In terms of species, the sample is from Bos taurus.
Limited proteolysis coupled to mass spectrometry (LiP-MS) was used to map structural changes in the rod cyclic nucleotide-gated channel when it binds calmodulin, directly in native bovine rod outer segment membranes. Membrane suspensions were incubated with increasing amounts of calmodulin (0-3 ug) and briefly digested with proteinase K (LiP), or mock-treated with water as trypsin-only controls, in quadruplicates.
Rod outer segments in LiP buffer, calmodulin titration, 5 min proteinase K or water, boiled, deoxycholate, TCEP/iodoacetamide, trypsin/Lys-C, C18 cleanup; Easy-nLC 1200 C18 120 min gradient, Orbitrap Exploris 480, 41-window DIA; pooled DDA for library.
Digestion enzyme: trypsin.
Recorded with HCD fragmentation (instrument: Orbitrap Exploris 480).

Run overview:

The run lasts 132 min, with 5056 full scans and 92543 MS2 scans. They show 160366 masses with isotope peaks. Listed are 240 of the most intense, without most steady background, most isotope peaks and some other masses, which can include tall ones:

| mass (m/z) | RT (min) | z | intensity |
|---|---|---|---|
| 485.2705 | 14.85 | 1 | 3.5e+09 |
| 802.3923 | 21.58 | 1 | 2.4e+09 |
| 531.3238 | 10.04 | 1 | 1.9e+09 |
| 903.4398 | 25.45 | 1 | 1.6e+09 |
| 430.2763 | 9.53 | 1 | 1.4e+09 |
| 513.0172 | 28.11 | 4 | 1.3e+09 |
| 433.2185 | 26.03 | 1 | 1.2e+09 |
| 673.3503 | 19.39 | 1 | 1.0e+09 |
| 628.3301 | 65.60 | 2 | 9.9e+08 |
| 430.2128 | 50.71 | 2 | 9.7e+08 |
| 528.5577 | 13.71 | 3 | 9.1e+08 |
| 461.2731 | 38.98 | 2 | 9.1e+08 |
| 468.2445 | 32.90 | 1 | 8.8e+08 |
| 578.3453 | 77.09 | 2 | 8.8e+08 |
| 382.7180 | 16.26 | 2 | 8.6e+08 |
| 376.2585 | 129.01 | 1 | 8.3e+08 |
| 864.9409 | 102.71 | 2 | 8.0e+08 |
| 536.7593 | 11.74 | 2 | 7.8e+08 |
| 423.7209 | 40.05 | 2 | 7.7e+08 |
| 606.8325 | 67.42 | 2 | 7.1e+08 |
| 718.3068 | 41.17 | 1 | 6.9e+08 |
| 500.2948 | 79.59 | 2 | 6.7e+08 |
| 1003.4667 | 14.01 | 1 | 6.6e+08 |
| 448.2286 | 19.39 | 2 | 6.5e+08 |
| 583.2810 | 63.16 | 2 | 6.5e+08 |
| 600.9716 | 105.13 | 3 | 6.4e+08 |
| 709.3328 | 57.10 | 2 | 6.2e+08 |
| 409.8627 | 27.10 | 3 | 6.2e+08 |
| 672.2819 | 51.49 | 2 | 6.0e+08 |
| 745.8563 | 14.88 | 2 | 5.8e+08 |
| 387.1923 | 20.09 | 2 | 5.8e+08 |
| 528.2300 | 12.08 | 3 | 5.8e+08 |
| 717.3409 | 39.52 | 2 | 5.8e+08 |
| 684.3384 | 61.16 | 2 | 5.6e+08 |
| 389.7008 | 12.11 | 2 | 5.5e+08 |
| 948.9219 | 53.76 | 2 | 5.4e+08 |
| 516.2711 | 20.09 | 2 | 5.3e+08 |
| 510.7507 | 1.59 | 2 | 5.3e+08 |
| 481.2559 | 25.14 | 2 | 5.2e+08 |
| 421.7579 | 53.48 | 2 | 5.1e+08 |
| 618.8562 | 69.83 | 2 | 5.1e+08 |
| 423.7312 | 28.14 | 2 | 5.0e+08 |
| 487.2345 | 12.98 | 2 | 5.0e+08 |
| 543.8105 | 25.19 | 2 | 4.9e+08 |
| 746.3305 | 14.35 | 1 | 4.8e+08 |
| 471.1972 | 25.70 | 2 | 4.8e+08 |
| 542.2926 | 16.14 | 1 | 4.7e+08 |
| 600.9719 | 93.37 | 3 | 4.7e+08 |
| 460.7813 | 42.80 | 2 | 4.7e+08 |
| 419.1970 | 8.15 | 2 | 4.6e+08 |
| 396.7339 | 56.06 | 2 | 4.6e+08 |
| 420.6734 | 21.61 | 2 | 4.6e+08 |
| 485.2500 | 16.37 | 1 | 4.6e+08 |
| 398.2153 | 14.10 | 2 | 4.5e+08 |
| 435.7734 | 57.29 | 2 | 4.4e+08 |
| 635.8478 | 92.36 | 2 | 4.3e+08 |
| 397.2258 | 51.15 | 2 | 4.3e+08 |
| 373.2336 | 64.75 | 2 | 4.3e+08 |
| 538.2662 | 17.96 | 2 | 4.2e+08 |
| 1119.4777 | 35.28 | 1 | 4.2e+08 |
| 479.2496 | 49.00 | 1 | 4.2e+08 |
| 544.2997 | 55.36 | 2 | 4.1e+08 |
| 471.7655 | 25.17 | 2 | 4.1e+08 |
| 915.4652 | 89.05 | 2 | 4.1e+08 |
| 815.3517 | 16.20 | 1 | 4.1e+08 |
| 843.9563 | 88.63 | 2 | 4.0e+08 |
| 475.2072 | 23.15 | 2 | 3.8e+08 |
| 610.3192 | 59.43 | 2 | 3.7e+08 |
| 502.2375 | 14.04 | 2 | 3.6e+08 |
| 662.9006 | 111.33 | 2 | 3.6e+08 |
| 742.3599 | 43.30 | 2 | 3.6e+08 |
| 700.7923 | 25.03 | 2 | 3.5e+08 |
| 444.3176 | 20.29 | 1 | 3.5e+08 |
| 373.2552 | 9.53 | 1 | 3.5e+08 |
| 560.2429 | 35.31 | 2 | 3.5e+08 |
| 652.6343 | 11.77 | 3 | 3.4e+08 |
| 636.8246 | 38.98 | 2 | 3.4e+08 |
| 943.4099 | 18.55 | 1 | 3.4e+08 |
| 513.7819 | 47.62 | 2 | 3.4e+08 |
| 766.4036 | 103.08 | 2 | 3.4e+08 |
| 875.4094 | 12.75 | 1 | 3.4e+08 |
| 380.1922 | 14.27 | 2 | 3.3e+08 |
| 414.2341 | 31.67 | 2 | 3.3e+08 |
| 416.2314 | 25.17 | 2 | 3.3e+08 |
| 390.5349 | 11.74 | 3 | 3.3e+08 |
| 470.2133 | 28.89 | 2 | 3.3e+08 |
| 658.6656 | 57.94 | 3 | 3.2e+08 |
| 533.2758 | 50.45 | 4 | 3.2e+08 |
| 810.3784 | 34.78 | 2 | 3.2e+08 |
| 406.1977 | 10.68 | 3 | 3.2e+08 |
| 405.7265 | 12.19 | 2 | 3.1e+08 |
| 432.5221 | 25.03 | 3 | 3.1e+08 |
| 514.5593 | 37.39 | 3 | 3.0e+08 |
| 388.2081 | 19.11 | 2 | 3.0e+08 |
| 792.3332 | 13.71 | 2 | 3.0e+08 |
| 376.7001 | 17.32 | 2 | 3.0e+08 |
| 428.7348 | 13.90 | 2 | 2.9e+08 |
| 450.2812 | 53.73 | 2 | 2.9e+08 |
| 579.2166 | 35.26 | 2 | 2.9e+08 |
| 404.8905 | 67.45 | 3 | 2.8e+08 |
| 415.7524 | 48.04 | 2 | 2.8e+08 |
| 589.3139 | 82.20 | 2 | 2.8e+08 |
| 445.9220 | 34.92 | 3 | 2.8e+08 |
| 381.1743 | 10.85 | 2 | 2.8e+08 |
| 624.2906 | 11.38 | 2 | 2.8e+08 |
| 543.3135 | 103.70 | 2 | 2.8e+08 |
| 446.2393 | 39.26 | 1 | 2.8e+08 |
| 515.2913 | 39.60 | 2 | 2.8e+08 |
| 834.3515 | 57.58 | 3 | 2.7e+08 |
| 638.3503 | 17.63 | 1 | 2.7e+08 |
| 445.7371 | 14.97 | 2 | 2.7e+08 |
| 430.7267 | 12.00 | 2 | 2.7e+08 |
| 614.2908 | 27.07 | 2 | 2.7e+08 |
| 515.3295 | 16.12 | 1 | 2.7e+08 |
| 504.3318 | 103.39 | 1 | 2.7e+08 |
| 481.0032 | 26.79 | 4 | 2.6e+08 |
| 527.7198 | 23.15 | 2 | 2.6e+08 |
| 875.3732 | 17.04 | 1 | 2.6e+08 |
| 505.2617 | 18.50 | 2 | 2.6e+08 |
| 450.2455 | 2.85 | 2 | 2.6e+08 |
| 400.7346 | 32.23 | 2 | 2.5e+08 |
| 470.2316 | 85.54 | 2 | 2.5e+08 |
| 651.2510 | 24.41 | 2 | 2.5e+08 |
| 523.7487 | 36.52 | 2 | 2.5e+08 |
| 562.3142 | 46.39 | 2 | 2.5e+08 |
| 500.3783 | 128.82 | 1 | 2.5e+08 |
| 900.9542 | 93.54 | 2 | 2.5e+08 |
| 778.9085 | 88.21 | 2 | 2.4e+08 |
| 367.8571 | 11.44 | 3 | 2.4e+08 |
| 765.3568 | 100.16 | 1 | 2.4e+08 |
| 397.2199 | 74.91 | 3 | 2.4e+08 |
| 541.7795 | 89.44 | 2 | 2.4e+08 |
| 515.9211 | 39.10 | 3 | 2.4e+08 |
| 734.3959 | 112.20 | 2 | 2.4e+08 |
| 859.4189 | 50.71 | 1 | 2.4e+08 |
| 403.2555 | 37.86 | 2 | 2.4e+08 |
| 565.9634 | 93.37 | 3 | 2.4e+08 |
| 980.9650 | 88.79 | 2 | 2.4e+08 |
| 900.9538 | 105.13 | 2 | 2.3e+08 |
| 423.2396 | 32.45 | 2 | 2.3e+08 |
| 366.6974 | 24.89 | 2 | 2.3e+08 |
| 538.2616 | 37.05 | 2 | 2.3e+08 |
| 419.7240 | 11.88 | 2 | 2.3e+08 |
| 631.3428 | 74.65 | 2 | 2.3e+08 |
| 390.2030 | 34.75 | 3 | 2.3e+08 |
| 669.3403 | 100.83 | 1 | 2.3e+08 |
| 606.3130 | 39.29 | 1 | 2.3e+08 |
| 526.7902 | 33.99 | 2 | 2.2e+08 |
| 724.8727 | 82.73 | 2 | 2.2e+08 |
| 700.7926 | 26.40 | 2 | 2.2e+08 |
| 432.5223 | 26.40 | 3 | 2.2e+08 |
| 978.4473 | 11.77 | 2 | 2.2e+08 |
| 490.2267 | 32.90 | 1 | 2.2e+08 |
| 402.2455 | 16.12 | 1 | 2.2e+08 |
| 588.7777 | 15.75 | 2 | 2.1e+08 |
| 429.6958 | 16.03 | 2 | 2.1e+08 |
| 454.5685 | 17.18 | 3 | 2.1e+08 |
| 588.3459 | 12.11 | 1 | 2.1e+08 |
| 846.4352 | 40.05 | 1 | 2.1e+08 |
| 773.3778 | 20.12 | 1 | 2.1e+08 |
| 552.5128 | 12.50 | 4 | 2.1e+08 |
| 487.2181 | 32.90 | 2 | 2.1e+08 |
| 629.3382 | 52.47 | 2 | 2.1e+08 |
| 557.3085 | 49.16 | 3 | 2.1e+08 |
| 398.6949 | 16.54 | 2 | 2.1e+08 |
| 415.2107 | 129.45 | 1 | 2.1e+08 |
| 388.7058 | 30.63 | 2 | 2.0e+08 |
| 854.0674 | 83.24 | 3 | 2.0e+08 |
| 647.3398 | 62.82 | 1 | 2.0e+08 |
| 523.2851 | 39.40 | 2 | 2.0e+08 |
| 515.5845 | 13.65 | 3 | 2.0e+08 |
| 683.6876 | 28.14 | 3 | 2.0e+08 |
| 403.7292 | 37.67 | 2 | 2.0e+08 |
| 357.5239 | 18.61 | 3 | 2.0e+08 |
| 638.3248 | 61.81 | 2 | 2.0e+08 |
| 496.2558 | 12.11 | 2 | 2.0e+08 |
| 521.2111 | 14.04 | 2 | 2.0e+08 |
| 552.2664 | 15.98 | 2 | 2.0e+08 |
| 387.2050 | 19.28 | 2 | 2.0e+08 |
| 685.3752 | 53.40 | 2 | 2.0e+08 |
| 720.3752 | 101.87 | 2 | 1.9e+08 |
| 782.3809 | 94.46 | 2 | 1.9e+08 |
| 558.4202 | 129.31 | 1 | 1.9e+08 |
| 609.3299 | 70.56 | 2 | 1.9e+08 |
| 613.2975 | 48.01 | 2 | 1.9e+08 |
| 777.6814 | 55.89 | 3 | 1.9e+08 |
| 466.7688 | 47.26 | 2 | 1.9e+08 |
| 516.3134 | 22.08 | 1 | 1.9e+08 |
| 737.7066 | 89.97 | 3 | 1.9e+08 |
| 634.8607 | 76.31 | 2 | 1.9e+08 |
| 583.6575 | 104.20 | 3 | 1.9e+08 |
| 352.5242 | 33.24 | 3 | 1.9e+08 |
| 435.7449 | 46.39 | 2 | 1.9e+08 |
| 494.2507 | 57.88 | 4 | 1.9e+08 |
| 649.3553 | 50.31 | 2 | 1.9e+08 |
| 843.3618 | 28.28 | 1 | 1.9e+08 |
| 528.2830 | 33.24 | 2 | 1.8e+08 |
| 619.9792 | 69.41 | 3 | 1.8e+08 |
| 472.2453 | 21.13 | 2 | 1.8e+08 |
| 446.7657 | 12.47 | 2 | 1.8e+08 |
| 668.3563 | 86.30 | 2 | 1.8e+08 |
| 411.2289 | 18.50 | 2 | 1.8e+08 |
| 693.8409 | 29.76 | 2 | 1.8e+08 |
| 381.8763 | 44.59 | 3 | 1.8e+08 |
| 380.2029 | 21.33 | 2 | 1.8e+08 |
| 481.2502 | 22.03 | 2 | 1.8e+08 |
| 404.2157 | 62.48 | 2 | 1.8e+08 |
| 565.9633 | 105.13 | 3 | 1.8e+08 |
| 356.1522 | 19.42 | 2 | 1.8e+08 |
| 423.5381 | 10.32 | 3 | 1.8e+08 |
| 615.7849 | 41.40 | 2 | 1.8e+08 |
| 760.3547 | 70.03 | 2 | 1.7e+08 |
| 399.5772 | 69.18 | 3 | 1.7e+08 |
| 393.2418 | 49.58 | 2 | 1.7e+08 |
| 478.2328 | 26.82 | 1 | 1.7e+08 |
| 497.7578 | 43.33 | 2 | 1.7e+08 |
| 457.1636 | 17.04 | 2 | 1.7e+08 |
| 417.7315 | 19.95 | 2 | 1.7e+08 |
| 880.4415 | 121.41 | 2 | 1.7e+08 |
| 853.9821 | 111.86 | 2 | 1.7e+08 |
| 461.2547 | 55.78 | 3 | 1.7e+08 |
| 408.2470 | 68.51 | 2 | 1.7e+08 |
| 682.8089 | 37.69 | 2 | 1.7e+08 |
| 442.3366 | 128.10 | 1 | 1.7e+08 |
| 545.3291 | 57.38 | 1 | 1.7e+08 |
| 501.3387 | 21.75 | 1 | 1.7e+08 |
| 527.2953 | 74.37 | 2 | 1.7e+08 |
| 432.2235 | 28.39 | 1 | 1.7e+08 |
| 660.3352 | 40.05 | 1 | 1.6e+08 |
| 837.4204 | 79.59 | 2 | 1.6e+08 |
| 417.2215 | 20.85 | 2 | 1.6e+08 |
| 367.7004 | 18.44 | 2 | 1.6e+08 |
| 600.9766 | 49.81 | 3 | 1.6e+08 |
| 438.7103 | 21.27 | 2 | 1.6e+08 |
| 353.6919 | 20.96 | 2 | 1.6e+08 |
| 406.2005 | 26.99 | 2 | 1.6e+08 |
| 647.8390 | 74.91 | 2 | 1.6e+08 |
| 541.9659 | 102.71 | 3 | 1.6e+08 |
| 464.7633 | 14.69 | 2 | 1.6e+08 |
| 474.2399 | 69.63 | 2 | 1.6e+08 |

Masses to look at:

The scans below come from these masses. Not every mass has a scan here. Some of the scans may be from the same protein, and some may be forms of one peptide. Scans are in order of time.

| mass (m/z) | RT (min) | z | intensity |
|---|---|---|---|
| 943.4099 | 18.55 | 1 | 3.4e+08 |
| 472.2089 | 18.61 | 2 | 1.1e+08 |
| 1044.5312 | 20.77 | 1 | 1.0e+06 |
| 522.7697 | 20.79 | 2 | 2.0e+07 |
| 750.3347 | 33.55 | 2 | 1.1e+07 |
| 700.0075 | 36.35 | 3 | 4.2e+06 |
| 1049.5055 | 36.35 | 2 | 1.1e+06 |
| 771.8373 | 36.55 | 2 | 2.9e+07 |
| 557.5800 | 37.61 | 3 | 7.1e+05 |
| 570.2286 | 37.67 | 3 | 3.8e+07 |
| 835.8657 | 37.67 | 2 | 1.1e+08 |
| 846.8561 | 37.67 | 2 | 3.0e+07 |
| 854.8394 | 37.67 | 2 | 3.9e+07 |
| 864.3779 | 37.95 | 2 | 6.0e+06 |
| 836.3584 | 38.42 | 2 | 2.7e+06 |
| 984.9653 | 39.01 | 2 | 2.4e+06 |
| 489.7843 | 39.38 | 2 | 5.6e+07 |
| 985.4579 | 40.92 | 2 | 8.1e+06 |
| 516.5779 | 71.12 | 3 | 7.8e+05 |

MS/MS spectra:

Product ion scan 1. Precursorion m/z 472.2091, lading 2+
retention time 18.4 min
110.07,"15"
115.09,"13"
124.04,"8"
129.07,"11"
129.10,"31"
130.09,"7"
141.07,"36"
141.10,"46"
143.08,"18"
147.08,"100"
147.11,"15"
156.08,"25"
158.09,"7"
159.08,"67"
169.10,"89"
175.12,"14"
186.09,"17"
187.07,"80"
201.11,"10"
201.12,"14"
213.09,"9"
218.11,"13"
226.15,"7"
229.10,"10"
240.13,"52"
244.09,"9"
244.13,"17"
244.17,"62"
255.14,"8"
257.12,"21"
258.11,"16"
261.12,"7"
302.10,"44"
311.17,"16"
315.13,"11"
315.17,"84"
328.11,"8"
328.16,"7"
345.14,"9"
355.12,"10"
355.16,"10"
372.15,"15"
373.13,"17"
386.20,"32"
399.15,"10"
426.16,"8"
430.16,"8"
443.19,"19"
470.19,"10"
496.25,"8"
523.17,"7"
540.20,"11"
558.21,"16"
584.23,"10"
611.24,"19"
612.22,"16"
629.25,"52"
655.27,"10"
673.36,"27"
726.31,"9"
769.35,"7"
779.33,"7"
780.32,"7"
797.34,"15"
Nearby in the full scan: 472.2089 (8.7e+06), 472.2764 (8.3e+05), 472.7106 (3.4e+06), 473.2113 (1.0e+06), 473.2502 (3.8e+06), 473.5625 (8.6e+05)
Best candidate: GEDAGQAPAAG (prob. 99%)
Ion assignments: 147.08 is y2; 218.11 is y3; 315.17 is y4; 386.20 is y5; 187.07 is b2; 302.10 is b3; 373.13 is b4; 430.16 is b5; 558.21 is b6; 629.25 is b7; 726.31 is b8; 797.34 is b9; 129.07 is y2-H2O; 355.12 is b4-H2O; 540.20 is b6-H2O; 611.24 is b7-H2O; 612.22 is b7-NH3; 779.33 is b9-H2O; 780.32 is b9-NH3; 159.08 is a2; 345.14 is a4; 769.35 is a9; 115.09 is internal AA-CO; 141.10 is internal AP-CO; 143.08 is internal AA; 158.09 is internal GQ-CO; 169.10 is internal AP; 186.09 is internal GQ; 240.13 is internal APA; 244.09 is internal DAG; 257.12 is internal AGQ; 311.17 is internal APAA; 328.16 is internal AGQA; 372.15 is internal DAGQ

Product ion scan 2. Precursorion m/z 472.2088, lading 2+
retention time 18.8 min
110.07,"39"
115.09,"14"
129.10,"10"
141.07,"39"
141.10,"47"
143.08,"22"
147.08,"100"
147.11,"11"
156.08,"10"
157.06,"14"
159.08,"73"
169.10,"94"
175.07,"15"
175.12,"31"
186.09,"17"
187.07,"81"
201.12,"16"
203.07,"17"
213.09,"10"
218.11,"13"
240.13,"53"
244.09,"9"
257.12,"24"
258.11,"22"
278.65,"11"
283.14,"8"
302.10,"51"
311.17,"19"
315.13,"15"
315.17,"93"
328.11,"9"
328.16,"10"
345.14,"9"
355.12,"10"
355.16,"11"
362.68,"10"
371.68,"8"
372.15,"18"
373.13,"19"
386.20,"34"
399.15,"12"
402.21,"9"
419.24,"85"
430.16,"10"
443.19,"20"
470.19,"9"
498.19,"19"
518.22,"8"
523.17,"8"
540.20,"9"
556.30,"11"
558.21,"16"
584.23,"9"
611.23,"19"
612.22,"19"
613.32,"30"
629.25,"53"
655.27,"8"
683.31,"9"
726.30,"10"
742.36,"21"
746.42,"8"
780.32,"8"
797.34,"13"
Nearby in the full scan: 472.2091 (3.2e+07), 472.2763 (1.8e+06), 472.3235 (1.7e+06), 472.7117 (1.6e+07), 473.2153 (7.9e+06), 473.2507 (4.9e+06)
Same precursor as scan 1 and at about the same time. Recurring here: scan 1's b6, b7, b8, b9, y2, y3, y4 and y5.
Best candidate: GEDAGQAPAAG (prob. 99%)
Ion assignments: 147.08 is y2; 218.11 is y3; 315.17 is y4; 386.20 is y5; 187.07 is b2; 302.10 is b3; 373.13 is b4; 430.16 is b5; 558.21 is b6; 629.25 is b7; 726.30 is b8; 797.34 is b9; 355.12 is b4-H2O; 540.20 is b6-H2O; 612.22 is b7-NH3; 780.32 is b9-NH3; 159.08 is a2; 345.14 is a4; 115.09 is internal AA-CO; 141.10 is internal AP-CO; 143.08 is internal AA; 169.10 is internal AP; 186.09 is internal GQ; 240.13 is internal APA; 244.09 is internal DAG; 257.12 is internal AGQ; 311.17 is internal APAA; 328.16 is internal AGQA; 372.15 is internal DAGQ

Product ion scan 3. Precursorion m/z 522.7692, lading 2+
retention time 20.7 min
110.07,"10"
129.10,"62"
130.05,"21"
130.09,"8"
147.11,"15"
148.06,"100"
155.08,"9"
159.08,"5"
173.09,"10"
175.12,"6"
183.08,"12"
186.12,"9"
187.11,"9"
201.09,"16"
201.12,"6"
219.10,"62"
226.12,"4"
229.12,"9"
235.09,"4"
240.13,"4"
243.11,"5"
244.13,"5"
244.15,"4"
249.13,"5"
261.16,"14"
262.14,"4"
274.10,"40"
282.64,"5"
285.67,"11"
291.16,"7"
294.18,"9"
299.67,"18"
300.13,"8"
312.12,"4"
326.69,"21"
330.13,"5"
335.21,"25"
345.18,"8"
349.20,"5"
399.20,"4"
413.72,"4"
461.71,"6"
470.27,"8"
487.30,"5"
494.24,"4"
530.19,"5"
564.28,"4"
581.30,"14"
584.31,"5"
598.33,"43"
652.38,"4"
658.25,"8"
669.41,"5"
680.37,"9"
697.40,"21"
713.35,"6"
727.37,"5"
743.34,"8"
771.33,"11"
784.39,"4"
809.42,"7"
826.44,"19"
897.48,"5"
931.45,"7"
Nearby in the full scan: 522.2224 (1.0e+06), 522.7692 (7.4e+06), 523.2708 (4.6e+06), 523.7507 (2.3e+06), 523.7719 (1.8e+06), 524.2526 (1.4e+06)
Best candidate: LGKGNQVEAE (prob. 99%)
Ion assignments: 148.06 is y1; 219.10 is y2; 931.45 is y9; 470.27 is b5; 598.33 is b6; 299.67 is b6^2+; 697.40 is b7; 349.20 is b7^2+; 826.44 is b8; 413.72 is b8^2+; 897.48 is b9; 130.05 is y1-H2O; 201.09 is y2-H2O; 330.13 is y3-H2O; 581.30 is b6-NH3; 291.16 is b6-NH3^2+; 680.37 is b7-NH3; 809.42 is b8-NH3; 186.12 is internal GK; 201.12 is internal VE-CO; 229.12 is internal VE; 243.11 is internal NQ; 300.13 is internal GNQ; 399.20 is internal GNQV

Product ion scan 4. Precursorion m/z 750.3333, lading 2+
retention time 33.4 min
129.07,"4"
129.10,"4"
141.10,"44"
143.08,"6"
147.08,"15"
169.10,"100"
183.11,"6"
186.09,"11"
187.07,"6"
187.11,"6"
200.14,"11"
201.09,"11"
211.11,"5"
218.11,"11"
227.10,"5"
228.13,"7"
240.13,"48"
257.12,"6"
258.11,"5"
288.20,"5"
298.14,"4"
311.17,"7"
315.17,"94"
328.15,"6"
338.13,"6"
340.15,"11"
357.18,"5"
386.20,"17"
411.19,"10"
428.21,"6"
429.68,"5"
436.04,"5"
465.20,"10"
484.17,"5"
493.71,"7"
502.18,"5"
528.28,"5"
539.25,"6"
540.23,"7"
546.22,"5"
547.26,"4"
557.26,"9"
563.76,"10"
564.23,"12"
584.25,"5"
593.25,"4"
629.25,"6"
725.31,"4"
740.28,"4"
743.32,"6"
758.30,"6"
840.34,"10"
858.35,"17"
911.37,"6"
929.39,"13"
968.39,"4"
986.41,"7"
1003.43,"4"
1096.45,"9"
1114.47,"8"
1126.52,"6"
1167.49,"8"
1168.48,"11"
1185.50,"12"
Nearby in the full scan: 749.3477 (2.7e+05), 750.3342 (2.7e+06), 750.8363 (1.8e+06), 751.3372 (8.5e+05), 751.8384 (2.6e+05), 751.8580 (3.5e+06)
Compared with scan 1, the neutral mass is about 556.25 Da heavier. Shared peaks include that scan's y2, y3, y4 and y5. Moved by the same mass: scan 1's b2 to 743.32 (b7 here), b3 to 858.35 (b8 here), b4 to 929.39 (b9 here), b5 to 986.41 (b10 here), b6 to 1114.47 (b11 here).
Best candidate: QVEAEGEDAGQAPAAG (prob. 99%)
Ion assignments: 147.08 is y2; 218.11 is y3; 315.17 is y4; 386.20 is y5; 228.13 is b2; 357.18 is b3; 428.21 is b4; 557.26 is b5; 743.32 is b7; 858.35 is b8; 929.39 is b9; 986.41 is b10; 1114.47 is b11; 1185.50 is b12; 129.07 is y2-H2O; 211.11 is b2-NH3; 340.15 is b3-NH3; 411.19 is b4-NH3; 539.25 is b5-H2O; 540.23 is b5-NH3; 725.31 is b7-H2O; 840.34 is b8-H2O; 911.37 is b9-H2O; 968.39 is b10-H2O; 1096.45 is b11-H2O; 1167.49 is b12-H2O; 1168.48 is b12-NH3; 200.14 is a2; 141.10 is internal AP-CO; 143.08 is internal AA; 169.10 is internal AP; 186.09 is internal GQ; 187.07 is internal EG; 201.09 is internal EA; 240.13 is internal APA; 257.12 is internal AGQ; 258.11 is internal AEG; 311.17 is internal APAA

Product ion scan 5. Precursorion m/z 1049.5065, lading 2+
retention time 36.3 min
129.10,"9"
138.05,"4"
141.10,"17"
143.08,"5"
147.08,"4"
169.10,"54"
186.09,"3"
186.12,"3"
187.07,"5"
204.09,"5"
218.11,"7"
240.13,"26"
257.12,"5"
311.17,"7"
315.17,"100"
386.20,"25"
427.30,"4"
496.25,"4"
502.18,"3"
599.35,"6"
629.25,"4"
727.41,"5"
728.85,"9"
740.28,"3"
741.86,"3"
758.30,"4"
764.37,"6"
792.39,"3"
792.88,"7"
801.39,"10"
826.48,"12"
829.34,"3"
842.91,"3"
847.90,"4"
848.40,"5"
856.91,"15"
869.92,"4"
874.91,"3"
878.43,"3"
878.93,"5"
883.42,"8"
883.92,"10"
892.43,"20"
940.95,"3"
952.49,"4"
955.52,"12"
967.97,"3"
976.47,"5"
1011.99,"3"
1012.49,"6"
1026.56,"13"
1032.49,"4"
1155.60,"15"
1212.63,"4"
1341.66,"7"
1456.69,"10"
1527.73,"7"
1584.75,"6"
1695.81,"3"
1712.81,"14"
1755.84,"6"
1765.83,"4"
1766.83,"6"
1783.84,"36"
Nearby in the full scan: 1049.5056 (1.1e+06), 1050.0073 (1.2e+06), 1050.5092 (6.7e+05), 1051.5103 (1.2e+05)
Compared with scan 4, this peptide measures about 598.35 Da heavier. Shared peaks include that scan's y2, y3, y4 and y5. Moved by the same mass: that scan's b2 to 826.48 (b8 here), b3 to 955.52 (b9 here), b4 to 1026.56 (b10 here), b5 to 1155.60 (b11 here), b7 to 1341.66 (b13 here).
Best candidate: KLGKGN[+0.9840]QVEAEGEDAGQAPAAG (prob. 95%)
Ion assignments: 147.08 is y2; 218.11 is y3; 315.17 is y4; 386.20 is y5; 427.30 is b4; 599.35 is b6; 727.41 is b7; 826.48 is b8; 955.52 is b9; 1026.56 is b10; 1155.60 is b11; 1212.63 is b12; 1341.66 is b13; 1456.69 is b14; 728.85 is b14^2+; 1527.73 is b15; 764.37 is b15^2+; 1584.75 is b16; 792.88 is b16^2+; 1712.81 is b17; 856.91 is b17^2+; 1783.84 is b18; 892.43 is b18^2+; 940.95 is b19^2+; 976.47 is b20^2+; 1011.99 is b21^2+; 847.90 is b17-H2O^2+; 1765.83 is b18-H2O; 1766.83 is b18-NH3; 883.42 is b18-H2O^2+; 883.92 is b18-NH3^2+; 967.97 is b20-NH3^2+; 1755.84 is a18; 141.10 is internal AP-CO; 143.08 is internal AA; 169.10 is internal AP; 186.09 is internal GQ; 186.12 is internal GK; 187.07 is internal EG; 240.13 is internal APA; 257.12 is internal AGQ; 311.17 is internal APAA; 848.40 is b17-H2O^2+ iso1; 1012.49 is b21^2+ iso1

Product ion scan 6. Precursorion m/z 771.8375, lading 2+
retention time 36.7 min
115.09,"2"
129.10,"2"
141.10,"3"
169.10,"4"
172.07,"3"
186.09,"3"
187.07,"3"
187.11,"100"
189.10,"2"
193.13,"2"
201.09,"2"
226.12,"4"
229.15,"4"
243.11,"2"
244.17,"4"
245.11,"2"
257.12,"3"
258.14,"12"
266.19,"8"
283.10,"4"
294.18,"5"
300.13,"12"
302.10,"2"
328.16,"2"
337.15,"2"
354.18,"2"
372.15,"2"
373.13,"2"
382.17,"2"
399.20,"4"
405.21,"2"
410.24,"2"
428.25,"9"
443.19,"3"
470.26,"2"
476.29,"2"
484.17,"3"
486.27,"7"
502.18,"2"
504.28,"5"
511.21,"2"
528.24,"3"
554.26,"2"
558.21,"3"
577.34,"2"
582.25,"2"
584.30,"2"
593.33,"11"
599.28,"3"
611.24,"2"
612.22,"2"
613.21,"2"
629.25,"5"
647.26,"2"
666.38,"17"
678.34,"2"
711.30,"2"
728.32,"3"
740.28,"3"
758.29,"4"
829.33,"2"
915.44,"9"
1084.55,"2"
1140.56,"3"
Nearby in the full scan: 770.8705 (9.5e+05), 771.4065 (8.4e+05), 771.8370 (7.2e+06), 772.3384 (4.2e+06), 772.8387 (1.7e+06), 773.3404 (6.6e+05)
Best candidate: GNQVEAEGEDAGQAPA (prob. 98%)
Ion assignments: 187.11 is y2; 258.14 is y3; 172.07 is b2; 300.13 is b3; 399.20 is b4; 528.24 is b5; 599.28 is b6; 728.32 is b7; 169.10 is y2-H2O; 283.10 is b3-NH3; 382.17 is b4-NH3; 511.21 is b5-NH3; 582.25 is b6-NH3; 711.30 is b7-NH3; 186.09 is internal GQ; 187.07 is internal EG; 201.09 is internal EA; 243.11 is internal NQ; 257.12 is internal AGQ; 302.10 is internal GED; 328.16 is internal AGQA; 354.18 is internal GQAP; 372.15 is internal DAGQ; 373.13 is internal GEDA

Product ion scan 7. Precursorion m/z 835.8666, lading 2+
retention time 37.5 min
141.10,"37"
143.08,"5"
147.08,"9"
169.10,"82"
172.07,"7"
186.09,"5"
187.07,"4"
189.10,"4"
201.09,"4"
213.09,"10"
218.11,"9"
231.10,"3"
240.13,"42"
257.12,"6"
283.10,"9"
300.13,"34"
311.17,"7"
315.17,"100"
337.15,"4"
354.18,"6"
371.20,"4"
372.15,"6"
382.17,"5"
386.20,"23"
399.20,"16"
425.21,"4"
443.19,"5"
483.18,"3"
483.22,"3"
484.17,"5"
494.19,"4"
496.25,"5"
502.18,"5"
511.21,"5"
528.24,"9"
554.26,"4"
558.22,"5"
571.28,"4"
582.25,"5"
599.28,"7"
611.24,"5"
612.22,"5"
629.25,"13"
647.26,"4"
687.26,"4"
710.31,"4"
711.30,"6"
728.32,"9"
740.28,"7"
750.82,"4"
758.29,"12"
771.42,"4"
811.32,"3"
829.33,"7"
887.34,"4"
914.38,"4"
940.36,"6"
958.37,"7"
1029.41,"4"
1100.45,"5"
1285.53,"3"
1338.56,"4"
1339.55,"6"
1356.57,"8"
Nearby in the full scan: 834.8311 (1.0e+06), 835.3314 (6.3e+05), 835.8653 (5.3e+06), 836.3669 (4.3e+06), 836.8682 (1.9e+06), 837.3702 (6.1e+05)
Against scan 6, the neutral mass is about 128.06 Da heavier. Shared peaks include that scan's b2, b3, b4, b5, b6 and b7. Shifted by that mass: that scan's y2 to 315.17 (y4 here), y3 to 386.20 (y5 here).
Best candidate: GNQVEAEGEDAGQAPAAG (prob. 99%)
Ion assignments: 147.08 is y2; 218.11 is y3; 315.17 is y4; 386.20 is y5; 571.28 is y7; 172.07 is b2; 300.13 is b3; 399.20 is b4; 528.24 is b5; 599.28 is b6; 728.32 is b7; 914.38 is b9; 1029.41 is b10; 1100.45 is b11; 1285.53 is b13; 1356.57 is b14; 554.26 is y7-NH3; 283.10 is b3-NH3; 382.17 is b4-NH3; 511.21 is b5-NH3; 582.25 is b6-NH3; 710.31 is b7-H2O; 711.30 is b7-NH3; 1338.56 is b14-H2O; 1339.55 is b14-NH3; 371.20 is a4; 141.10 is internal AP-CO; 143.08 is internal AA; 169.10 is internal AP; 186.09 is internal GQ; 187.07 is internal EG; 201.09 is internal EA; 240.13 is internal APA; 257.12 is internal AGQ; 311.17 is internal APAA; 354.18 is internal GQAP; 372.15 is internal DAGQ

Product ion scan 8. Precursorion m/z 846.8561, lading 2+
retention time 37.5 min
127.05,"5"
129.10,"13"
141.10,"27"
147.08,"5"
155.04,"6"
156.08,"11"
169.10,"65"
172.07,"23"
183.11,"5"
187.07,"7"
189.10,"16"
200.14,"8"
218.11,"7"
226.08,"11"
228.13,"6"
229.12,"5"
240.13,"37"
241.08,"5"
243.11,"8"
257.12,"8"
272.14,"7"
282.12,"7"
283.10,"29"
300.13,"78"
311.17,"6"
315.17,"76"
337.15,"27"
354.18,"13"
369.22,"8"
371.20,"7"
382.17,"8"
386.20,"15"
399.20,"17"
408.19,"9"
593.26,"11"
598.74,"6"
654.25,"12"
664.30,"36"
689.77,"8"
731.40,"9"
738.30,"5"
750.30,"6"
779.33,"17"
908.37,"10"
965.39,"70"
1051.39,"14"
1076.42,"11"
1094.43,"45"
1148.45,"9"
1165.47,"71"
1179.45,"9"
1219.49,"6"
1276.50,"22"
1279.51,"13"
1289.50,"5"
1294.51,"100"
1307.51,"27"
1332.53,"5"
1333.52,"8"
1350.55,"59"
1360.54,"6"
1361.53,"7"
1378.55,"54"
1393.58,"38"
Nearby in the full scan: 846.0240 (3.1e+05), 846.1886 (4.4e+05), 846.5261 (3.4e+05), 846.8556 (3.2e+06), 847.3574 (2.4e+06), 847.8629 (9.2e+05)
Best candidate: no confident match

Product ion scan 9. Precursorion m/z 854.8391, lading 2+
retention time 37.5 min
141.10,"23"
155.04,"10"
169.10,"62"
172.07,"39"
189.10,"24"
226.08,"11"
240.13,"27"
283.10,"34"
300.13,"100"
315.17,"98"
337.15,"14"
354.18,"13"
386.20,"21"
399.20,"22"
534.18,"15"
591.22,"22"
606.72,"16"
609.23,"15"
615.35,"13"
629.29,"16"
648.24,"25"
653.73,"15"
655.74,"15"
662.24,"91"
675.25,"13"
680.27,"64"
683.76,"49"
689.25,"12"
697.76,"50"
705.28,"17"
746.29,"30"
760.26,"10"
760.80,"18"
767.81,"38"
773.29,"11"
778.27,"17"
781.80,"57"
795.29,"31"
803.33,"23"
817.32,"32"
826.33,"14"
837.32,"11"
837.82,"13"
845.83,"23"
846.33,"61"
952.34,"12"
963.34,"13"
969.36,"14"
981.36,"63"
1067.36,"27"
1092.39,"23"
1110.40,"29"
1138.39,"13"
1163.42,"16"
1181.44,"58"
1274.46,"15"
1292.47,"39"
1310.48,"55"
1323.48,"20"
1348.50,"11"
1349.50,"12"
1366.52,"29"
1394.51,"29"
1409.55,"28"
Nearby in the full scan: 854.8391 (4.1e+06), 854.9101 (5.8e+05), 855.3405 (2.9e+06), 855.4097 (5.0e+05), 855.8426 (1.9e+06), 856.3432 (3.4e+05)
Relative to scan 7, this peptide measures about 37.95 Da heavier. The peaks in common include that scan's b2, b3, b4, y4 and y5. Shifted by that mass: that scan's b10 to 1067.36, b11 to 1138.39, b13 to 1323.48, b14 to 1394.51.
Best candidate: GNQVEAEGEDAGQAPAAG with a calcium ion in place of two protons (+37.947 Da); the site is not settled (prob. 90%)
Ion assignments: 315.17 is y4; 386.20 is y5; 795.29 is y9; 981.36 is y11; 1110.40 is y12; 1181.44 is y13; 1310.48 is y14; 1409.55 is y15; 172.07 is b2; 300.13 is b3; 399.20 is b4; 1067.36 is b10; 1138.39 is b11; 1323.48 is b13; 1394.51 is b14; 778.27 is y9-NH3; 963.34 is y11-H2O; 1092.39 is y12-H2O; 1163.42 is y13-H2O; 1292.47 is y14-H2O; 155.04 is b2-NH3; 283.10 is b3-NH3; 1366.52 is a14; 845.83 is p-H2O^2+; 846.33 is p-NH3^2+; 141.10 is internal AP-CO; 169.10 is internal AP; 240.13 is internal APA; 354.18 is internal GQAP

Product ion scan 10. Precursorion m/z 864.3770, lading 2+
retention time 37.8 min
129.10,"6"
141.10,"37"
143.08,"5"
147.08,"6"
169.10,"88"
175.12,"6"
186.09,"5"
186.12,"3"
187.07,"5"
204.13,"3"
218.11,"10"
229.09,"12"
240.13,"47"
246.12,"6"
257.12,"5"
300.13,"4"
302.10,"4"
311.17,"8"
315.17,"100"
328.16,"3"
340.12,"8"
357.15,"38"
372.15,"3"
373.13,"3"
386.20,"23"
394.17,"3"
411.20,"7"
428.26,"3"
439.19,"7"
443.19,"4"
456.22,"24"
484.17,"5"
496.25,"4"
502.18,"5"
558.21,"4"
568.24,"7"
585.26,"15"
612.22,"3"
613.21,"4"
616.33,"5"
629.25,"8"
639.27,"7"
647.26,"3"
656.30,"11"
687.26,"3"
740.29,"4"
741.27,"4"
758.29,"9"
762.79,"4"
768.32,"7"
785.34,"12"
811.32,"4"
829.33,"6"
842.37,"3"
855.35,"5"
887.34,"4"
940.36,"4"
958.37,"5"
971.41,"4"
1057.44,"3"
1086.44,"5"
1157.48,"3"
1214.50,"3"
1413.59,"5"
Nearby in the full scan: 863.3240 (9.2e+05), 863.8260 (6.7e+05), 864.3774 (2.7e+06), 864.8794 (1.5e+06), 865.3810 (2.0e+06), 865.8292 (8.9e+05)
Against scan 7, this peptide measures about 57.02 Da heavier. Shared peaks include scan 7's y2, y3, y4 and y5. Shifted by that mass: scan 7's b2 to 229.09, b3 to 357.15, b4 to 456.22, b5 to 585.26, b6 to 656.30.
Best candidate: [+57.0215]-GNQVEAEGEDAGQAPAAG (prob. 70%)
Ion assignments: 147.08 is y2; 218.11 is y3; 315.17 is y4; 386.20 is y5; 229.09 is b2; 357.15 is b3; 456.22 is b4; 585.26 is b5; 656.30 is b6; 785.34 is b7; 842.37 is b8; 971.41 is b9; 1086.44 is b10; 1157.48 is b11; 1214.50 is b12; 1413.59 is b14; 340.12 is b3-NH3; 439.19 is b4-NH3; 568.24 is b5-NH3; 639.27 is b6-NH3; 768.32 is b7-NH3; 141.10 is internal AP-CO; 143.08 is internal AA; 169.10 is internal AP; 186.09 is internal GQ; 187.07 is internal EG; 240.13 is internal APA; 257.12 is internal AGQ; 302.10 is internal GED; 311.17 is internal APAA; 328.16 is internal AGQA; 372.15 is internal DAGQ; 373.13 is internal GEDA

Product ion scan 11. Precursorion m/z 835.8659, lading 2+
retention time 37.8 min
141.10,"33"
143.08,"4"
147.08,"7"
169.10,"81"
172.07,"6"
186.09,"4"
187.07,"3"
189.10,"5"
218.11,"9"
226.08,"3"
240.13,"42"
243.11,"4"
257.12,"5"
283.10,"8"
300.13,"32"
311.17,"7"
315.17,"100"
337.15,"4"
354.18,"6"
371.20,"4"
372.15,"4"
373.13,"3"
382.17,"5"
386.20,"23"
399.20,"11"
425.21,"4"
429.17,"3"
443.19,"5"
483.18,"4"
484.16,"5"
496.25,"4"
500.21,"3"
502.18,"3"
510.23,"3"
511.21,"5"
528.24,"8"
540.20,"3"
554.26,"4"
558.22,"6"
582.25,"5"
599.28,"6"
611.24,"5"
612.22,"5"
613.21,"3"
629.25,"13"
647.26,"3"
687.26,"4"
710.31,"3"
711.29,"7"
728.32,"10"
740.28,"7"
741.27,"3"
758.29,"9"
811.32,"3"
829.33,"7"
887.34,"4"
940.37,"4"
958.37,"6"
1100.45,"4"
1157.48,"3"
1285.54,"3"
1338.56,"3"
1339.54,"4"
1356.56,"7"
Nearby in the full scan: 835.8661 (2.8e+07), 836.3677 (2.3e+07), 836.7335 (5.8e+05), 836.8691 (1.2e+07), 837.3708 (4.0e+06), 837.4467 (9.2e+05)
The same precursor as scan 7 and at about the same time. Shared peaks include that scan's b7, b11, b13, b14, y2, y3, y4 and y5.
Best candidate: GNQVEAEGEDAGQAPAAG (prob. 99%)
Ion assignments: 147.08 is y2; 218.11 is y3; 315.17 is y4; 386.20 is y5; 172.07 is b2; 300.13 is b3; 399.20 is b4; 528.24 is b5; 599.28 is b6; 728.32 is b7; 1100.45 is b11; 1157.48 is b12; 1285.54 is b13; 1356.56 is b14; 554.26 is y7-NH3; 283.10 is b3-NH3; 382.17 is b4-NH3; 510.23 is b5-H2O; 511.21 is b5-NH3; 582.25 is b6-NH3; 710.31 is b7-H2O; 711.29 is b7-NH3; 1338.56 is b14-H2O; 1339.54 is b14-NH3; 371.20 is a4; 141.10 is internal AP-CO; 143.08 is internal AA; 169.10 is internal AP; 186.09 is internal GQ; 187.07 is internal EG; 240.13 is internal APA; 243.11 is internal NQ; 257.12 is internal AGQ; 311.17 is internal APAA; 354.18 is internal GQAP; 372.15 is internal DAGQ; 373.13 is internal GEDA

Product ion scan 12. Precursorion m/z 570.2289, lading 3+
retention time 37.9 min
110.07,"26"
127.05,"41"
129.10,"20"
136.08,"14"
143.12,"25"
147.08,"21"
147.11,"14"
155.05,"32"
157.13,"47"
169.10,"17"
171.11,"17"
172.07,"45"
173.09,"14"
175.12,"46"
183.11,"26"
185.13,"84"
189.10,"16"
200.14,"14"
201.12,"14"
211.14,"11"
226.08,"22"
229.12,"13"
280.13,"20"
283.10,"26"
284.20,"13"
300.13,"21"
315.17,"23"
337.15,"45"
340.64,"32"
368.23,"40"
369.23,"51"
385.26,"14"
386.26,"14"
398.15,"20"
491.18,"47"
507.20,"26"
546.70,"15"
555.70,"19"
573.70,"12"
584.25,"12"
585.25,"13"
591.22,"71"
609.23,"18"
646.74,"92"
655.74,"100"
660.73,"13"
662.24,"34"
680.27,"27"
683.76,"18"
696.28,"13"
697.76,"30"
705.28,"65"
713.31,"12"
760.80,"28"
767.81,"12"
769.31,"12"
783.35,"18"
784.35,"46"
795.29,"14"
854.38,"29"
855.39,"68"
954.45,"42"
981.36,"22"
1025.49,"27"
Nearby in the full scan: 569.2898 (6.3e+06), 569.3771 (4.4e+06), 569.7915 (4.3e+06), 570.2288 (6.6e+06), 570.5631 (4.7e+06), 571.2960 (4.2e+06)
Same neutral mass and time as scan 9, whose b2, b3, y4, y9 and y11 are here too. So it is probably the same peptide, although on its own this scan gives no match.
Best candidate: unidentified

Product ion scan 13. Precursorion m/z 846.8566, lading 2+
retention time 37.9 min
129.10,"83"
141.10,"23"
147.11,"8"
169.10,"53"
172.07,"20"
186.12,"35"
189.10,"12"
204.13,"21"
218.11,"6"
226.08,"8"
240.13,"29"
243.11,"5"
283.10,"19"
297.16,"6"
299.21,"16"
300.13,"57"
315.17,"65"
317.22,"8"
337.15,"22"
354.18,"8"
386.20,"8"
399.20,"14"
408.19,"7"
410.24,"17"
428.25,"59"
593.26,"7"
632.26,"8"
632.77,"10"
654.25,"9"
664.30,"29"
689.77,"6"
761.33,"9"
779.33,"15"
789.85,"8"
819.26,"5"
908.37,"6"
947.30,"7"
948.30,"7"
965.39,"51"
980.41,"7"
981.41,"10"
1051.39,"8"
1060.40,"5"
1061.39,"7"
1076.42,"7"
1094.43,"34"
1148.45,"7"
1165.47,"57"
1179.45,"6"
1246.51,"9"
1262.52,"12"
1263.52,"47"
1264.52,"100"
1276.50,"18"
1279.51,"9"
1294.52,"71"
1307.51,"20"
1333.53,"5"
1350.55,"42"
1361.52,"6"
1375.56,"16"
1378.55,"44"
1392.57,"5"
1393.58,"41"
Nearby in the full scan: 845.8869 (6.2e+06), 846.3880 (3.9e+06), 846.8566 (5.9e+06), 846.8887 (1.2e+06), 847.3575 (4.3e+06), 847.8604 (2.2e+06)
Against scan 7, the neutral mass is about 21.98 Da heavier. Shared peaks include that scan's b2, b3, b4, y3, y4 and y5. Moved by the same mass: scan 7's b10 to 1051.39, b13 to 1307.51, b14 to 1378.55.
Best candidate: GNQVEAEGEDAGQAPAAG plus a sodium ion in place of a proton (+21.982 Da), site not determined (prob. 90%)
Ion assignments: 218.11 is y3; 315.17 is y4; 386.20 is y5; 779.33 is y9; 908.37 is y10; 965.39 is y11; 1094.43 is y12; 1165.47 is y13; 1294.52 is y14; 1393.58 is y15; 172.07 is b2; 300.13 is b3; 399.20 is b4; 1051.39 is b10; 1179.45 is b12; 1307.51 is b13; 1378.55 is b14; 297.16 is y4-H2O; 1076.42 is y12-H2O; 1148.45 is y13-NH3; 1276.50 is y14-H2O; 283.10 is b3-NH3; 1361.52 is b14-NH3; 1279.51 is a13; 1350.55 is a14; 141.10 is internal AP-CO; 169.10 is internal AP; 240.13 is internal APA; 243.11 is internal NQ; 354.18 is internal GQAP

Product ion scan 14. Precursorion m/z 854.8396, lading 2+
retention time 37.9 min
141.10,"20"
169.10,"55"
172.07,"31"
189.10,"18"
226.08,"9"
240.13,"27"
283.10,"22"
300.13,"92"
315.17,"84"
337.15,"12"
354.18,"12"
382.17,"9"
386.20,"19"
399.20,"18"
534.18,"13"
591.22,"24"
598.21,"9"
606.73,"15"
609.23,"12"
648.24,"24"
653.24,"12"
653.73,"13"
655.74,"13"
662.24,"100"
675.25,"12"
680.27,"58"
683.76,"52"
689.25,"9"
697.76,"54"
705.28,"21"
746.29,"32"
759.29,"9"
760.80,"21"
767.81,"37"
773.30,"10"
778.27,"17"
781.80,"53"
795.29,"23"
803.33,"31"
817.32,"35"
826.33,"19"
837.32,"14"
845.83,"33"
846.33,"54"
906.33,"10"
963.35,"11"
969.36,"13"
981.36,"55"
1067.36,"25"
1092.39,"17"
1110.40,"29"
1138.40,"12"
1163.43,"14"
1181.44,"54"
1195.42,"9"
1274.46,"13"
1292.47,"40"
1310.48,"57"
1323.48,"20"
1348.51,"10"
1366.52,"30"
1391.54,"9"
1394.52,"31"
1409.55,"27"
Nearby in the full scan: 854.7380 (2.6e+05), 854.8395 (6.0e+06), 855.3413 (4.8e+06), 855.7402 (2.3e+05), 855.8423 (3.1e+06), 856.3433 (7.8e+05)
The same precursor as scan 9 and at about the same time. Recurring here: that scan's y4, y5, y9, y11, y12, y13, y14 and y15.
Best candidate: GNQVEAEGEDAGQAPAAG and a calcium ion in place of two protons (+37.947 Da), position not fixed by the fragments (prob. 90%)
Ion assignments: 315.17 is y4; 386.20 is y5; 795.29 is y9; 981.36 is y11; 1110.40 is y12; 1181.44 is y13; 1310.48 is y14; 1409.55 is y15; 172.07 is b2; 300.13 is b3; 399.20 is b4; 1067.36 is b10; 1138.40 is b11; 1195.42 is b12; 1323.48 is b13; 1394.52 is b14; 778.27 is y9-NH3; 906.33 is y10-H2O; 963.35 is y11-H2O; 1092.39 is y12-H2O; 1163.43 is y13-H2O; 1292.47 is y14-H2O; 1391.54 is y15-H2O; 283.10 is b3-NH3; 382.17 is b4-NH3; 1366.52 is a14; 845.83 is p-H2O^2+; 846.33 is p-NH3^2+; 141.10 is internal AP-CO; 169.10 is internal AP; 240.13 is internal APA; 354.18 is internal GQAP

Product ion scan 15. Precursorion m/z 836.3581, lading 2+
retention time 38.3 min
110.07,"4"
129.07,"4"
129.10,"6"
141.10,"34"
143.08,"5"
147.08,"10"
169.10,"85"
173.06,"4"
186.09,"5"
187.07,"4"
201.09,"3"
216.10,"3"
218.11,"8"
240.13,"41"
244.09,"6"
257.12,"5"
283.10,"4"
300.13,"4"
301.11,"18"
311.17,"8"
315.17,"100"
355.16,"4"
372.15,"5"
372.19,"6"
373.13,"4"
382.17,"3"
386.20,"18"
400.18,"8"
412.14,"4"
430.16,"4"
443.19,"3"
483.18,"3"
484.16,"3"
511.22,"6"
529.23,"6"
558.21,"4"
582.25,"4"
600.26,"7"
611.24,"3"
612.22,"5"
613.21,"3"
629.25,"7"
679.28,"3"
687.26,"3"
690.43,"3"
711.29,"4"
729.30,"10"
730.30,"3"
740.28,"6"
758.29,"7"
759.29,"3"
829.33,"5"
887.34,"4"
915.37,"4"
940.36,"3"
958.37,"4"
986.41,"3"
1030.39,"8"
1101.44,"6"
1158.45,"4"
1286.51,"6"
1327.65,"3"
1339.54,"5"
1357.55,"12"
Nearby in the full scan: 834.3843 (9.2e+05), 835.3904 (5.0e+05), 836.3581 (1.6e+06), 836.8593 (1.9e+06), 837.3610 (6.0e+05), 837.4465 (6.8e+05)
Against scan 7, the neutral mass is about 0.98 Da heavier. Recurring here: scan 7's y2, y3, y4 and y5. Moved by the same mass: scan 7's b2 to 173.06, b3 to 301.11, b4 to 400.18, b5 to 529.23, b6 to 600.26.
Best candidate: GN[+0.9840]QVEAEGEDAGQAPAAG (prob. 95%)
Ion assignments: 147.08 is y2; 218.11 is y3; 315.17 is y4; 386.20 is y5; 173.06 is b2; 301.11 is b3; 400.18 is b4; 529.23 is b5; 600.26 is b6; 729.30 is b7; 915.37 is b9; 1030.39 is b10; 1101.44 is b11; 1158.45 is b12; 1286.51 is b13; 1357.55 is b14; 129.07 is y2-H2O; 283.10 is b3-H2O; 382.17 is b4-H2O; 511.22 is b5-H2O; 582.25 is b6-H2O; 711.29 is b7-H2O; 1339.54 is b14-H2O; 372.19 is a4; 141.10 is internal AP-CO; 143.08 is internal AA; 169.10 is internal AP; 186.09 is internal GQ; 187.07 is internal EG; 201.09 is internal EA; 216.10 is internal N[+0.9840]Q-CO; 240.13 is internal APA; 244.09 is internal N[+0.9840]Q; 257.12 is internal AGQ; 311.17 is internal APAA; 372.15 is internal DAGQ; 373.13 is internal GEDA

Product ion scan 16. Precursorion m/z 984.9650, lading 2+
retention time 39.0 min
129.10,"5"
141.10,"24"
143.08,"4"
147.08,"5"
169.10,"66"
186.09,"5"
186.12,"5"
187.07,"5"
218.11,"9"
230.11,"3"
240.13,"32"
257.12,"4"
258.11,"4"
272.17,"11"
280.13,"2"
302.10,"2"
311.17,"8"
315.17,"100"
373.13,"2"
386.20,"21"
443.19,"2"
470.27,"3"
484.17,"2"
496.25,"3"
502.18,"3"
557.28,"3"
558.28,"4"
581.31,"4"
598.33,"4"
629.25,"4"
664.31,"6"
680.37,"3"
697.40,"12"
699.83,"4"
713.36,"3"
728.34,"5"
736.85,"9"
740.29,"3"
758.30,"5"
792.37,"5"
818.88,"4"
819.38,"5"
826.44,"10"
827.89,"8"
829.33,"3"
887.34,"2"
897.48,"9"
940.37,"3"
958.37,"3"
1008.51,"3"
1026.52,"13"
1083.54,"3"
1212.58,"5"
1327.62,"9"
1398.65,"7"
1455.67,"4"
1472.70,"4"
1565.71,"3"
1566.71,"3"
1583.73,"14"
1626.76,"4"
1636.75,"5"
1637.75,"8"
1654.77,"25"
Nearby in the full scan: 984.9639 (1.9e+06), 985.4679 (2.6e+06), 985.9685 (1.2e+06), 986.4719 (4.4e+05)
Relative to scan 7, the neutral mass is about 298.20 Da heavier. Shared peaks include that scan's y2, y3, y4 and y5. Moved by the same mass: that scan's b2 to 470.27 (b5 here), b3 to 598.33 (b6 here), b4 to 697.40 (b7 here), b5 to 826.44 (b8 here), b6 to 897.48 (b9 here).
Best candidate: LGKGNQVEAEGEDAGQAPAAG (prob. 99%)
Ion assignments: 147.08 is y2; 218.11 is y3; 315.17 is y4; 386.20 is y5; 470.27 is b5; 598.33 is b6; 697.40 is b7; 826.44 is b8; 897.48 is b9; 1026.52 is b10; 1083.54 is b11; 1212.58 is b12; 1327.62 is b13; 664.31 is b13^2+; 1398.65 is b14; 699.83 is b14^2+; 1455.67 is b15; 728.34 is b15^2+; 1583.73 is b16; 792.37 is b16^2+; 1654.77 is b17; 827.89 is b17^2+; 581.31 is b6-NH3; 680.37 is b7-NH3; 1008.51 is b10-H2O; 1565.71 is b16-H2O; 1566.71 is b16-NH3; 1636.75 is b17-H2O; 1637.75 is b17-NH3; 818.88 is b17-H2O^2+; 819.38 is b17-NH3^2+; 1626.76 is a17; 141.10 is internal AP-CO; 143.08 is internal AA; 169.10 is internal AP; 186.09 is internal GQ; 186.12 is internal GK; 187.07 is internal EG; 240.13 is internal APA; 257.12 is internal AGQ; 258.11 is internal AEG; 302.10 is internal GED; 311.17 is internal APAA; 373.13 is internal GEDA

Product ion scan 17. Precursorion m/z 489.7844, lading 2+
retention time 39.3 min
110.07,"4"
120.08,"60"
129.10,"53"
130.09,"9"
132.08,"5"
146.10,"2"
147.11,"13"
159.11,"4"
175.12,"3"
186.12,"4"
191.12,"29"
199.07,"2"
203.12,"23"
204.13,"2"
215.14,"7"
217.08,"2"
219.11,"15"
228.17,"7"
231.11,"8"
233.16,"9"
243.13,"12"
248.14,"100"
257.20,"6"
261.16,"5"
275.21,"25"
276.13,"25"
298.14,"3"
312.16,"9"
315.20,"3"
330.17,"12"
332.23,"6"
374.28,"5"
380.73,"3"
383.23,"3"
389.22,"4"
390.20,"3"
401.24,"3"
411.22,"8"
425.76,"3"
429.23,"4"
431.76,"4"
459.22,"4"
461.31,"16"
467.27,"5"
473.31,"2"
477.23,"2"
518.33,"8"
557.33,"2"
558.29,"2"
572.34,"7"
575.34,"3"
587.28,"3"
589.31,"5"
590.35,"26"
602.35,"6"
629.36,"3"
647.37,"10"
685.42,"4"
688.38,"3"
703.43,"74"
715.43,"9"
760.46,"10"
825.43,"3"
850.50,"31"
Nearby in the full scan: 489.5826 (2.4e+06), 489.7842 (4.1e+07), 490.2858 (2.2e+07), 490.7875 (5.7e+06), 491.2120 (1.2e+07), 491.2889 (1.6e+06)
Best candidate: [+57.0215]-AFLESVKK (prob. 85%)
Ion assignments: 147.11 is y1; 275.21 is y2; 374.28 is y3; 461.31 is y4; 590.35 is y5; 703.43 is y6; 850.50 is y7; 425.76 is y7^2+; 276.13 is b2; 389.22 is b3; 129.10 is y1-H2O; 130.09 is y1-NH3; 257.20 is y2-H2O; 572.34 is y5-H2O; 685.42 is y6-H2O; 587.28 is b5-H2O; 248.14 is a2; 199.07 is internal ES-H2O; 215.14 is internal LE-CO; 217.08 is internal ES; 228.17 is internal VK; 233.16 is internal FL-CO; 243.13 is internal LE; 261.16 is internal FL; 312.16 is internal LES-H2O; 315.20 is internal SVK; 330.17 is internal LES; 390.20 is internal FLE; 429.23 is internal LESV; 477.23 is internal FLES; 120.08 is Imm-F

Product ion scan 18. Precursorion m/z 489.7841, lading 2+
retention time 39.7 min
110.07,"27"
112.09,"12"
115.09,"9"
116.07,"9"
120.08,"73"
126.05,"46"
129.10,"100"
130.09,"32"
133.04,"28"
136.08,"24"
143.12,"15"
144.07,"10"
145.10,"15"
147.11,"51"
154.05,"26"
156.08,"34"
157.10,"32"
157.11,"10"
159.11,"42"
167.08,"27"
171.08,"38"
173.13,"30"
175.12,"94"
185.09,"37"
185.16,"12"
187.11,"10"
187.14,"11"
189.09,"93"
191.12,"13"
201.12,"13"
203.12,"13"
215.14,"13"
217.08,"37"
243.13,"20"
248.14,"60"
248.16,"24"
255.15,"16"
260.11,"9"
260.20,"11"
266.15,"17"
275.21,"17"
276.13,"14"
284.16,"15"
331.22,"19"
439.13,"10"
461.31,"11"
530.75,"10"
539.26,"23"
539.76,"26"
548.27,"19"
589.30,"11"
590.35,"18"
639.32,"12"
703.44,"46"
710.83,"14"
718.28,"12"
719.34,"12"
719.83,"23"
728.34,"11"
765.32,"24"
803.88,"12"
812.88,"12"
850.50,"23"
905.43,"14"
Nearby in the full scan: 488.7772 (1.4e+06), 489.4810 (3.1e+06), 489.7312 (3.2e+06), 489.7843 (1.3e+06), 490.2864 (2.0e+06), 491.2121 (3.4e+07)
Same precursor as scan 17 and at about the same time. Recurring here: scan 17's b2, y1, y2, y4, y5, y6 and y7.
Best candidate: [+57.0215]-AFLESVKK (prob. 85%)
Ion assignments: 147.11 is y1; 275.21 is y2; 461.31 is y4; 590.35 is y5; 703.44 is y6; 850.50 is y7; 276.13 is b2; 129.10 is y1-H2O; 130.09 is y1-NH3; 248.14 is a2; 120.08 is Imm-F

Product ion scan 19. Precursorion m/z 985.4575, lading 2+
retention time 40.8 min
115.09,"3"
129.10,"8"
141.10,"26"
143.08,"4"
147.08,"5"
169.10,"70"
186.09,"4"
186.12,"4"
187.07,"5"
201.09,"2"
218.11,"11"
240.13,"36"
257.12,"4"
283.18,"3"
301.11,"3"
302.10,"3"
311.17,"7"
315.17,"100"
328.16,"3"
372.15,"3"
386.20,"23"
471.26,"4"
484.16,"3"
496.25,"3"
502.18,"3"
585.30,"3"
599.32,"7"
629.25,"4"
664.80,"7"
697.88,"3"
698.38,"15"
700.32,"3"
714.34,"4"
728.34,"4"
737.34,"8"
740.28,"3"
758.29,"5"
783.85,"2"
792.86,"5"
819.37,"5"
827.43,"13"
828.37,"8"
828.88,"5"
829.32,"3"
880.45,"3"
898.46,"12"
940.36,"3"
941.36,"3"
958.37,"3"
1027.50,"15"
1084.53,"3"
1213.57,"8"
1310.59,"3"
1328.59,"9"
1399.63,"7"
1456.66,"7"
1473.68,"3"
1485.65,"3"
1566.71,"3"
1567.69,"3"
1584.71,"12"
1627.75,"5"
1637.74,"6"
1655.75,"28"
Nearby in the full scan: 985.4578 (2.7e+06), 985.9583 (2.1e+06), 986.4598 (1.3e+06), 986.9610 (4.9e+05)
Against scan 16, this peptide measures about 0.98 Da heavier. Shared peaks include that scan's y2, y3, y4 and y5. Shifted by that mass: scan 16's b5 to 471.26, b6 to 599.32, b7 to 698.38, b8 to 827.43, b9 to 898.46.
Best candidate: LGKGN[+0.9840]QVEAEGEDAGQAPAAG (prob. 95%)
Ion assignments: 147.08 is y2; 218.11 is y3; 315.17 is y4; 386.20 is y5; 471.26 is b5; 599.32 is b6; 698.38 is b7; 827.43 is b8; 898.46 is b9; 1027.50 is b10; 1084.53 is b11; 1213.57 is b12; 1328.59 is b13; 664.80 is b13^2+; 1399.63 is b14; 700.32 is b14^2+; 1456.66 is b15; 1584.71 is b16; 792.86 is b16^2+; 1655.75 is b17; 880.45 is b9-H2O; 1310.59 is b13-H2O; 1566.71 is b16-H2O; 1567.69 is b16-NH3; 783.85 is b16-H2O^2+; 1637.74 is b17-H2O; 819.37 is b17-H2O^2+; 1627.75 is a17; 115.09 is internal AA-CO; 141.10 is internal AP-CO; 143.08 is internal AA; 169.10 is internal AP; 186.09 is internal GQ; 186.12 is internal GK; 187.07 is internal EG; 201.09 is internal EA; 240.13 is internal APA; 257.12 is internal AGQ; 301.11 is internal GN[+0.9840]Q; 302.10 is internal GED; 311.17 is internal APAA; 328.16 is internal AGQA; 372.15 is internal DAGQ

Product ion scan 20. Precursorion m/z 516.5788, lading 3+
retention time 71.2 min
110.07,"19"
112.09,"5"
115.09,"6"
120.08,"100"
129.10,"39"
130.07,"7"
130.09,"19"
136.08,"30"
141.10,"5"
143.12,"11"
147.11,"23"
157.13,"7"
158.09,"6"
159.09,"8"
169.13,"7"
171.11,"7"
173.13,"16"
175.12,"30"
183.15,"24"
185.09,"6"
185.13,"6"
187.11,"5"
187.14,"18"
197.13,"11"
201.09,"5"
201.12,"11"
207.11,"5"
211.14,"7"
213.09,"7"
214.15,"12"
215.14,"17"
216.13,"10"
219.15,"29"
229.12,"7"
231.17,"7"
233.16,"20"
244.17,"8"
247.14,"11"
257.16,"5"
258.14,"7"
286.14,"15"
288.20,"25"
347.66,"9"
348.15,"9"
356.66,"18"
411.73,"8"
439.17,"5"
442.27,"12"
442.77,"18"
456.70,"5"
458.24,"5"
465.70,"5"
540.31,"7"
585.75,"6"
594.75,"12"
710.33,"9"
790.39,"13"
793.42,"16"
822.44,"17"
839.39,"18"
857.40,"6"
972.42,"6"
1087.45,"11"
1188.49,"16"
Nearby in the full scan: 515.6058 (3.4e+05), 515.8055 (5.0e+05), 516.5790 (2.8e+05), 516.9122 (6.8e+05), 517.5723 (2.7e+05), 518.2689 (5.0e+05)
Best candidate: VFITDDVHDMMPK (prob. 75%)
Ion assignments: 147.11 is y1; 244.17 is y2; 857.40 is y7; 972.42 is y8; 1087.45 is y9; 1188.49 is y10; 594.75 is y10^2+; 247.14 is b2; 790.39 is b7; 129.10 is y1-H2O; 130.09 is y1-NH3; 839.39 is y7-H2O; 585.75 is y10-H2O^2+; 219.15 is a2; 110.07 is Imm-H; 120.08 is Imm-F

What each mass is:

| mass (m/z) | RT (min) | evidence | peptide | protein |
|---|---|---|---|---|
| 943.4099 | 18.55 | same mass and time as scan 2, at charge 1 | GEDAGQAPAAG | PRPH2 |
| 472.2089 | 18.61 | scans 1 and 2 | GEDAGQAPAAG | PRPH2 |
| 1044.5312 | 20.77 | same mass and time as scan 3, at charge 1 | LGKGNQVEAE | PRPH2 |
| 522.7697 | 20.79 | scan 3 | LGKGNQVEAE | PRPH2 |
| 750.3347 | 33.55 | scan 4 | QVEAEGEDAGQAPAAG | PRPH2 |
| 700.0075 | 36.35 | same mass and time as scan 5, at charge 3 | KLGKGN[+0.9840]QVEAEGEDAGQAPAAG | PRPH2 |
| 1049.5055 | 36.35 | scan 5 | KLGKGN[+0.9840]QVEAEGEDAGQAPAAG | PRPH2 |
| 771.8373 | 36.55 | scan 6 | GNQVEAEGEDAGQAPA | PRPH2 |
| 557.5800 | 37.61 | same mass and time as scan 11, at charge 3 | GNQVEAEGEDAGQAPAAG | PRPH2 |
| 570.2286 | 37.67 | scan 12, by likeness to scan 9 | GNQVEAEGEDAGQAPAAG with a calcium ion in place of two protons (+37.947 Da); the site is not settled | PRPH2 |
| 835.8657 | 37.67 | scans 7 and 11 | GNQVEAEGEDAGQAPAAG | PRPH2 |
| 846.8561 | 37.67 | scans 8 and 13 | GNQVEAEGEDAGQAPAAG with a sodium ion in place of a proton (+21.982 Da) (unlocalised) | PRPH2 |
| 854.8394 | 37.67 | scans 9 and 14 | GNQVEAEGEDAGQAPAAG and a calcium ion in place of two protons (+37.947 Da), position not fixed by the fragments | PRPH2 |
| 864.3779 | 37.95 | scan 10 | [+57.0215]-GNQVEAEGEDAGQAPAAG (uncertain) | PRPH2, if the peptide is right |
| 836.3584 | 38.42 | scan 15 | GN[+0.9840]QVEAEGEDAGQAPAAG | PRPH2 |
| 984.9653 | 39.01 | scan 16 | LGKGNQVEAEGEDAGQAPAAG | PRPH2 |
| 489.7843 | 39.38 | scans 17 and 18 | [+57.0215]-AFLESVKK | PRPH2 |
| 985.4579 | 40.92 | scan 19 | LGKGN[+0.9840]QVEAEGEDAGQAPAAG | PRPH2 |
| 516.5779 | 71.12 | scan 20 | VFITDDVHDMMPK (uncertain) | - |

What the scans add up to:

- Scans 1, 2, 3, 4, 5, 6, 7, 9, 11, 13, 14, 15, 16, 17, 18 and 19: 8 peptides of Peripherin-2 (PRPH2, P17810). These scans cover residues 318-346 of its 346 residues. Scan 10 may belong here too.